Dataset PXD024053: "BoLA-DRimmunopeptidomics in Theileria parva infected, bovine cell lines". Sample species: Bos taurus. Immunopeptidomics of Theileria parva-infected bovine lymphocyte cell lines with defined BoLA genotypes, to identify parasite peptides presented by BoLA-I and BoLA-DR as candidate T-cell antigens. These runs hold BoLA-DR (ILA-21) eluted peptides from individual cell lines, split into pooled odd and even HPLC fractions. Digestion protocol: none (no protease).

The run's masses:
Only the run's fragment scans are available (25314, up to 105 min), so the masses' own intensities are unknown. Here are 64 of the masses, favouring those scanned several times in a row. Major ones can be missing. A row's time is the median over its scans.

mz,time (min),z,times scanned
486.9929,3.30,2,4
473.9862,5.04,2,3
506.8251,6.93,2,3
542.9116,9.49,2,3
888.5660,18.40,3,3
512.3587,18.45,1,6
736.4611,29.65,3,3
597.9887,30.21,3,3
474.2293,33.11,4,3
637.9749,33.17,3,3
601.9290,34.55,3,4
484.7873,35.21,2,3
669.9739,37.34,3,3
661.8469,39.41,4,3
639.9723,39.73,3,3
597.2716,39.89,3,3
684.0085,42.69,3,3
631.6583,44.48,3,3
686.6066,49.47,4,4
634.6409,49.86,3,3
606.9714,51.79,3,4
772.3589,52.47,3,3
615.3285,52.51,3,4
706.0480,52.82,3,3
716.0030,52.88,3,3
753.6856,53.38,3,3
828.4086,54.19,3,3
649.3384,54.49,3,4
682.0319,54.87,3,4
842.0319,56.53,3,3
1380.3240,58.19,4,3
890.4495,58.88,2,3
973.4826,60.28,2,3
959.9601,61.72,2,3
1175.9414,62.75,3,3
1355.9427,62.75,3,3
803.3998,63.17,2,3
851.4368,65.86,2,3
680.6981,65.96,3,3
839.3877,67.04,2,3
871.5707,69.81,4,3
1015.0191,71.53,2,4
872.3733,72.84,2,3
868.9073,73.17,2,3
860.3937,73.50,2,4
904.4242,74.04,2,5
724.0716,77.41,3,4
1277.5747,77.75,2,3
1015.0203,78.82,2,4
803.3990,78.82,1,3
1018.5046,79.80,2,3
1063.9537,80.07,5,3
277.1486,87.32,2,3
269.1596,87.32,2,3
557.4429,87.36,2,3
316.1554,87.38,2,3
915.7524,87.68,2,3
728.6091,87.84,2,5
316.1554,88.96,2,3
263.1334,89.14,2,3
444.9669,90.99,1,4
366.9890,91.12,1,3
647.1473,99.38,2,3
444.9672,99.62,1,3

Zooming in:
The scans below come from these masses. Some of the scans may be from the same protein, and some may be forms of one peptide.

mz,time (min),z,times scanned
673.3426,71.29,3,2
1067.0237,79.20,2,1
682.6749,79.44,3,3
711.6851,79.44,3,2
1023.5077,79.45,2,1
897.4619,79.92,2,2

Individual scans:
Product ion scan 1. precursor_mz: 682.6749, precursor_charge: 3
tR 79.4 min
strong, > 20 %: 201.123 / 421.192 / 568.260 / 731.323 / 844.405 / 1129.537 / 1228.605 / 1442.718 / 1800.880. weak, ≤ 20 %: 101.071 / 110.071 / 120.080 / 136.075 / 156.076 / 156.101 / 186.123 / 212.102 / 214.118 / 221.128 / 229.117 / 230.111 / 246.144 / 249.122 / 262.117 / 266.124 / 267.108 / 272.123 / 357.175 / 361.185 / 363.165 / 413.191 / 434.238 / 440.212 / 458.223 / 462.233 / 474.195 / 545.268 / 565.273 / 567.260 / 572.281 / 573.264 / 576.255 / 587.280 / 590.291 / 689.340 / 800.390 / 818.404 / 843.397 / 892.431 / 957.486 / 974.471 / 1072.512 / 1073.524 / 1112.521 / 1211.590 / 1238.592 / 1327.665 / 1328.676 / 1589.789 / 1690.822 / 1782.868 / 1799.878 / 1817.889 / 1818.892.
Fragment ions:
y1	156.076
y3	421.192
y4	568.260
y5	731.323
y6	844.405
y7	957.486
y8	1072.512
y9	1129.537
y9++	565.273
y10	1228.605
y11	1327.665
y15	1817.889
b2	229.117
b3	357.175
b4	458.223
b7	818.404
y2-H2O	266.124
y2-NH3	267.108
y9-NH3	1112.521
y10-NH3	1211.590
y15-H2O	1799.878
b4-H2O	440.212
b5-H2O	587.280
b7-H2O	800.390
a2	201.123
internal NV-CO	186.123
internal QT-H2O	212.102
internal NV	214.118
internal TF-CO	221.128
internal QT	230.111
internal TF	249.122
internal FN	262.117
internal VGD	272.123
internal FNV	361.185
internal TFN	363.165
internal FHQ	413.191
internal TFNV	462.233
internal YFHQ	576.255
imm Q	101.071
imm H	110.071
imm F	120.080
imm Y	136.075
y15 13C	1818.892
Match: DIQTFNVVGDLLYFHQH [almost certain, 99%]
From: Lymphocyte antigen 75 (LY75, E1BC77)

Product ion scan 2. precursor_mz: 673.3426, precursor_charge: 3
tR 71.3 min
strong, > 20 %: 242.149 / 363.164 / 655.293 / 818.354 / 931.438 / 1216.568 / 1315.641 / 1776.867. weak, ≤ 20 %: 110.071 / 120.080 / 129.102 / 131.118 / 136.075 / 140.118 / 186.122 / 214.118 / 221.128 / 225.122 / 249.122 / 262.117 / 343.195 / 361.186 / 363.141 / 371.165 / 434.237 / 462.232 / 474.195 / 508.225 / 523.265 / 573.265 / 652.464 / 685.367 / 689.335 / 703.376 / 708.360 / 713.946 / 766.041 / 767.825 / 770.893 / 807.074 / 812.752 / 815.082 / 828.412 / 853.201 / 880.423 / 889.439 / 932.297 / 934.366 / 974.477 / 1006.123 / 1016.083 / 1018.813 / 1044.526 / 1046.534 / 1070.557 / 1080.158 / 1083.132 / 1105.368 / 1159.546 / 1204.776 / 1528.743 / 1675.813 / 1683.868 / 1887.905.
Fragment ions:
y3	371.165
y4	508.225
y5	655.293
y6	818.354
y7	931.438
y8	1044.526
y9	1159.546
y10	1216.568
y11	1315.641
y13	1528.743
y14	1675.813
y15	1776.867
b2	242.149
b3	343.195
b6	703.376
b9	974.477
y15-NH3++	880.423
y16-NH3	1887.905
b2-NH3	225.122
b6-H2O	685.367
b10-NH3	1070.557
internal NV-CO	186.122
internal NV	214.118
internal TF-CO	221.128
internal TF	249.122
internal FN	262.117
internal FNV	361.186
internal TFN	363.164
internal TFNV	462.232
imm H	110.071
imm F	120.080
imm Y	136.075
Match: IQTFNVVGDLLYFHQHS [almost certain, 99%]
From: Lymphocyte antigen 75 (LY75, E1BC77)

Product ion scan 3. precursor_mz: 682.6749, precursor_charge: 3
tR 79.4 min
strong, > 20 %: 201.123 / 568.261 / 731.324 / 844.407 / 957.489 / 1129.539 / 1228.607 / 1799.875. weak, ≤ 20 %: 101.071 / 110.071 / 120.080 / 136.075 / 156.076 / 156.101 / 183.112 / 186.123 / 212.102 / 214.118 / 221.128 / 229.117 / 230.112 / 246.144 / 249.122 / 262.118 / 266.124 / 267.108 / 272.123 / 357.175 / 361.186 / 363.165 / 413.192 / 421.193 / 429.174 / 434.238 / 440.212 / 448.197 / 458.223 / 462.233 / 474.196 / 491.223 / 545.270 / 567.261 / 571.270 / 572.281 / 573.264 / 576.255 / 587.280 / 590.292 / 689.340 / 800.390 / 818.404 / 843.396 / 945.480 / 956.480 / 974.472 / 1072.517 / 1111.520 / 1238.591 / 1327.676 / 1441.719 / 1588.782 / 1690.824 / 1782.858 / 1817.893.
Same precursor as scan 1 and at about the same time. Recurring here: that scan's y5, y6, y7, y8, y9, y10, y11 and y15.
Fragment ions:
y1	156.076
y3	421.193
y4	568.261
y5	731.324
y6	844.407
y7	957.489
y8	1072.517
y9	1129.539
y10	1228.607
y11	1327.676
y12	1441.719
y13	1588.782
y15	1817.893
b2	229.117
b3	357.175
b4	458.223
b7	818.404
y2-H2O	266.124
y2-NH3	267.108
y9-H2O	1111.520
y15-H2O	1799.875
b4-H2O	440.212
b5-H2O	587.280
b7-H2O	800.390
b9-H2O	956.480
a2	201.123
internal NV-CO	186.123
internal QT-H2O	212.102
internal NV	214.118
internal TF-CO	221.128
internal QT	230.112
internal TF	249.122
internal FN	262.118
internal VGD	272.123
internal FNV	361.186
internal TFN	363.165
internal FHQ	413.192
internal YFH	448.197
internal TFNV	462.233
internal QTFN	491.223
internal YFHQ	576.255
imm Q	101.071
imm H	110.071
imm F	120.080
imm Y	136.075
Match: DIQTFNVVGDLLYFHQH [almost certain, 99%]
From: Lymphocyte antigen 75 (LY75, E1BC77)

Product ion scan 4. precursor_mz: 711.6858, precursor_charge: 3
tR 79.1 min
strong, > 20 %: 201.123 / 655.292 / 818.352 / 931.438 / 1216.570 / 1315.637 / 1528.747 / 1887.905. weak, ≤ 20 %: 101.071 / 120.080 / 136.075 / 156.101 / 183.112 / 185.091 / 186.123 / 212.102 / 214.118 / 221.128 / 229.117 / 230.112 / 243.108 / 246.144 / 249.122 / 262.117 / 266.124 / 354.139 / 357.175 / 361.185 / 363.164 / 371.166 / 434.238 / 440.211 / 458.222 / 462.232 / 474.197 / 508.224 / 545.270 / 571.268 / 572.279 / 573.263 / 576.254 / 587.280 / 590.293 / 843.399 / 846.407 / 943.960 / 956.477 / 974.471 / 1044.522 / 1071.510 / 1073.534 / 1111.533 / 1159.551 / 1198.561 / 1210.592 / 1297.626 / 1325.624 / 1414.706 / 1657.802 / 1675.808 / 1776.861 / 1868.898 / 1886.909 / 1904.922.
Compared with scan 1, this peptide measures about 87.03 Da heavier. The peaks in common include that scan's b2, b3 and b4. Shifted by that mass: scan 1's y1 to 243.108 (y2 here), y3 to 508.224 (y4 here), y4 to 655.292 (y5 here), y5 to 818.352 (y6 here), y6 to 931.438 (y7 here).
Fragment ions:
y2	243.108
y3	371.166
y4	508.224
y5	655.292
y6	818.352
y7	931.438
y8	1044.522
y9	1159.551
y10	1216.570
y11	1315.637
y12	1414.706
y13	1528.747
y14	1675.808
y15	1776.861
y16	1904.922
b2	229.117
b3	357.175
b4	458.222
y3-NH3	354.139
y9-H2O++	571.268
y10-H2O	1198.561
y11-H2O	1297.626
y14-H2O	1657.802
y16-H2O	1886.909
y16-NH3	1887.905
y16-H2O++	943.960
b4-H2O	440.211
b5-H2O	587.280
b9-H2O	956.477
b10-H2O	1071.510
a2	201.123
internal NV-CO	186.123
internal QT-H2O	212.102
internal NV	214.118
internal TF-CO	221.128
internal QT	230.112
internal TF	249.122
internal FN	262.117
internal HQ	266.124
internal FNV	361.185
internal TFN	363.164
internal TFNV	462.232
internal YFHQ	576.254
imm Q	101.071
imm F	120.080
imm Y	136.075
Match: DIQTFNVVGDLLYFHQHS [almost certain, 99%]
From: Lymphocyte antigen 75 (LY75, E1BC77)

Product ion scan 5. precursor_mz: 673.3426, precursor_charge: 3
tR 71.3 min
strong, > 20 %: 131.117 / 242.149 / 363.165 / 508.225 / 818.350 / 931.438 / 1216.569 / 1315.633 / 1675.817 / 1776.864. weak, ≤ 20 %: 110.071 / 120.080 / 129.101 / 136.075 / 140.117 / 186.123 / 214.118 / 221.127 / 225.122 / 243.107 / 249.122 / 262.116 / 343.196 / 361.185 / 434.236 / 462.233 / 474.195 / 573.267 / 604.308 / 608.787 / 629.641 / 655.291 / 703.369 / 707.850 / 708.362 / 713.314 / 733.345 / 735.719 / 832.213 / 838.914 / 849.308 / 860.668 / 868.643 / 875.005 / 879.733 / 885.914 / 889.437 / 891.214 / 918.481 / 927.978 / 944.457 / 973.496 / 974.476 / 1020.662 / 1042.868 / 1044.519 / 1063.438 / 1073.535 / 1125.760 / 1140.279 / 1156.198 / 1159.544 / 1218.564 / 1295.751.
Same precursor as scan 2 and at about the same time. The peaks in common include scan 2's y6, y7, y8, y9, y10, y11, y14 and y15.
Fragment ions:
y2	243.107
y4	508.225
y5	655.291
y6	818.350
y7	931.438
y8	1044.519
y9	1159.544
y10	1216.569
y10++	608.787
y11	1315.633
y12++	707.850
y14	1675.817
y15	1776.864
b2	242.149
b3	343.196
b5	604.308
b6	703.369
b9	974.476
y16-NH3++	944.457
b2-NH3	225.122
internal NV-CO	186.123
internal NV	214.118
internal TF-CO	221.127
internal TF	249.122
internal FN	262.116
internal FNV	361.185
internal TFN	363.165
internal TFNV	462.233
imm H	110.071
imm F	120.080
imm Y	136.075
Match: IQTFNVVGDLLYFHQHS [almost certain, 99%]
From: Lymphocyte antigen 75 (LY75, E1BC77)

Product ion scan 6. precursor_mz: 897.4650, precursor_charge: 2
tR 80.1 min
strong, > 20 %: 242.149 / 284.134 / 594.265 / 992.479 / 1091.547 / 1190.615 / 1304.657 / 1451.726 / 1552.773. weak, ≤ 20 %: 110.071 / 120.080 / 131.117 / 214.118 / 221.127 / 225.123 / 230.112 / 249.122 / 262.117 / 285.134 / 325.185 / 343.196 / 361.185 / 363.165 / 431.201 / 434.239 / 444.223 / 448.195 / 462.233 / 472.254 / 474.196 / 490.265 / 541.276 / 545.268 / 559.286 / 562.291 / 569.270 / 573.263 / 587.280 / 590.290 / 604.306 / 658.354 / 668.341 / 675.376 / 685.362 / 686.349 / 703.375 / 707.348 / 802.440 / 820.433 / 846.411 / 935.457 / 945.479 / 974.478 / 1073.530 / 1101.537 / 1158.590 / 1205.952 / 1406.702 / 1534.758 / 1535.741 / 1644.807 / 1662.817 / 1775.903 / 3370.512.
Relative to scan 2, the neutral mass is about 224.09 Da lighter. Recurring here: scan 2's b2, b3 and b6. Moved by the same mass: that scan's y4 to 284.134 (y2 here), y5 to 431.201 (y3 here), y6 to 594.265 (y4 here), y7 to 707.348 (y5 here), y8 to 820.433 (y6 here).
Fragment ions:
y2	284.134
y3	431.201
y4	594.265
y5	707.348
y6	820.433
y7	935.457
y8	992.479
y9	1091.547
y10	1190.615
y11	1304.657
y12	1451.726
y13	1552.773
b2	242.149
b3	343.196
b4	490.265
b5	604.306
b6	703.375
b7	802.440
y9-H2O	1073.530
y13-H2O	1534.758
y13-NH3	1535.741
y14-H2O	1662.817
b2-NH3	225.123
b3-H2O	325.185
b4-H2O	472.254
b5-NH3	587.280
b6-H2O	685.362
b6-NH3	686.349
a6	675.376
internal NV	214.118
internal TF-CO	221.127
internal QT	230.112
internal TF	249.122
internal FN	262.117
internal FH	285.134
internal FNV	361.185
internal TFN	363.165
internal YFH	448.195
internal TFNV	462.233
imm H	110.071
imm F	120.080
Match: IQTFNVVGDLLYFHQ [almost certain, 99%]
From: Lymphocyte antigen 75 (LY75, E1BC77)

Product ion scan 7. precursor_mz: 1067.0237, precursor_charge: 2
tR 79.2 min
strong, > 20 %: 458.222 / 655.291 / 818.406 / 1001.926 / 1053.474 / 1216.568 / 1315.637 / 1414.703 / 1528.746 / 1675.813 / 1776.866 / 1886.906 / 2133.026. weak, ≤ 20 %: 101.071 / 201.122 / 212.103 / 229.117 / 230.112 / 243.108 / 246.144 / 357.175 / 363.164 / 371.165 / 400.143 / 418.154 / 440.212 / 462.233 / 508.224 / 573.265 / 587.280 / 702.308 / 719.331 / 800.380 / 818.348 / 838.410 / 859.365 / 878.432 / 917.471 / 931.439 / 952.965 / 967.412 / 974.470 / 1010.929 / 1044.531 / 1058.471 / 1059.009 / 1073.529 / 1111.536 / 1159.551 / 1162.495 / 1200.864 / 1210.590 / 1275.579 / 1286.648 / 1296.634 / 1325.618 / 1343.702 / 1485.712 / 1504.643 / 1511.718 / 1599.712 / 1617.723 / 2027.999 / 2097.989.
Same neutral mass as scan 4, at another charge and at about the same time. Recurring here: scan 4's y7, y9, y10, y11, y12, y13, y14 and y15.
Fragment ions:
y2	243.108
y3	371.165
y4	508.224
y5	655.291
y6	818.348
y7	931.439
y9	1159.551
y10	1216.568
y11	1315.637
y12	1414.703
y13	1528.746
y14	1675.813
y14++	838.410
y15	1776.866
y16++	952.965
b2	229.117
b3	357.175
b4	458.222
b6	719.331
b7	818.406
b8	917.471
b17	2027.999
y13-NH3	1511.718
y16-H2O	1886.906
b4-H2O	440.212
b5-H2O	587.280
b6-NH3	702.308
a2	201.122
precursor	2133.026
internal QT-H2O	212.103
internal QT	230.112
internal TFN	363.164
internal TFNV	462.233
imm Q	101.071
Match: DIQTFNVVGDLLYFHQHS [almost certain, 99%]
From: Lymphocyte antigen 75 (LY75, E1BC77)

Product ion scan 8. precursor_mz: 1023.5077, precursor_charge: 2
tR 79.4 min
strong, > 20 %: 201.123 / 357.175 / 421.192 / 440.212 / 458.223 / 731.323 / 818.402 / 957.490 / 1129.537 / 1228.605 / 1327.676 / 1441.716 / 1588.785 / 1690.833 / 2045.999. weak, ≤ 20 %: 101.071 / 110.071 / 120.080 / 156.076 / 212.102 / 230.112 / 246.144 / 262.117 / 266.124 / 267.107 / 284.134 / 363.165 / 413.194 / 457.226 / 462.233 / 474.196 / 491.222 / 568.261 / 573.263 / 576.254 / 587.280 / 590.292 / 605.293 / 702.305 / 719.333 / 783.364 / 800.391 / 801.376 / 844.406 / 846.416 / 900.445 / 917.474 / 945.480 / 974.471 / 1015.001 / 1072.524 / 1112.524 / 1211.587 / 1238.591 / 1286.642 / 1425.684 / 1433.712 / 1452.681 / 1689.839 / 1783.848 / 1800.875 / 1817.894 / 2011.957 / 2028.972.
The same neutral mass as scan 1, at another charge and at about the same time. Recurring here: scan 1's y5, y6, y7, y8, y9, y10, y11 and y15.
Fragment ions:
y1	156.076
y2	284.134
y3	421.192
y4	568.261
y5	731.323
y6	844.406
y7	957.490
y8	1072.524
y9	1129.537
y10	1228.605
y11	1327.676
y12	1441.716
y13	1588.785
y14	1689.839
y15	1817.894
b3	357.175
b4	458.223
b5	605.293
b6	719.333
b7	818.402
b8	917.474
y2-H2O	266.124
y2-NH3	267.107
y10-NH3	1211.587
y15-NH3	1800.875
b4-H2O	440.212
b5-H2O	587.280
b6-NH3	702.305
b7-H2O	800.391
b7-NH3	801.376
b8-NH3	900.445
a2	201.123
precursor	2045.999
internal QT-H2O	212.102
internal QT	230.112
internal FN	262.117
internal TFN	363.165
internal FHQ	413.194
internal TFNV	462.233
internal QTFN	491.222
internal YFHQ	576.254
imm Q	101.071
imm H	110.071
imm F	120.080
Match: DIQTFNVVGDLLYFHQH [almost certain, 99%]
From: Lymphocyte antigen 75 (LY75, E1BC77)

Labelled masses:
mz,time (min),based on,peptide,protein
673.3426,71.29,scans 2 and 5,IQTFNVVGDLLYFHQHS,LY75
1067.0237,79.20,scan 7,DIQTFNVVGDLLYFHQHS,LY75
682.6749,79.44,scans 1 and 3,DIQTFNVVGDLLYFHQH,LY75
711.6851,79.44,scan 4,DIQTFNVVGDLLYFHQHS,LY75
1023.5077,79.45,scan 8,DIQTFNVVGDLLYFHQH,LY75
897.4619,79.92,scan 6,IQTFNVVGDLLYFHQ,LY75

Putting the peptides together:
- Scans 1, 2, 3, 4, 5, 6, 7 and 8: 4 peptides of Lymphocyte antigen 75 (LY75, E1BC77). These scans cover residues 1360-1377 of its 1732 residues.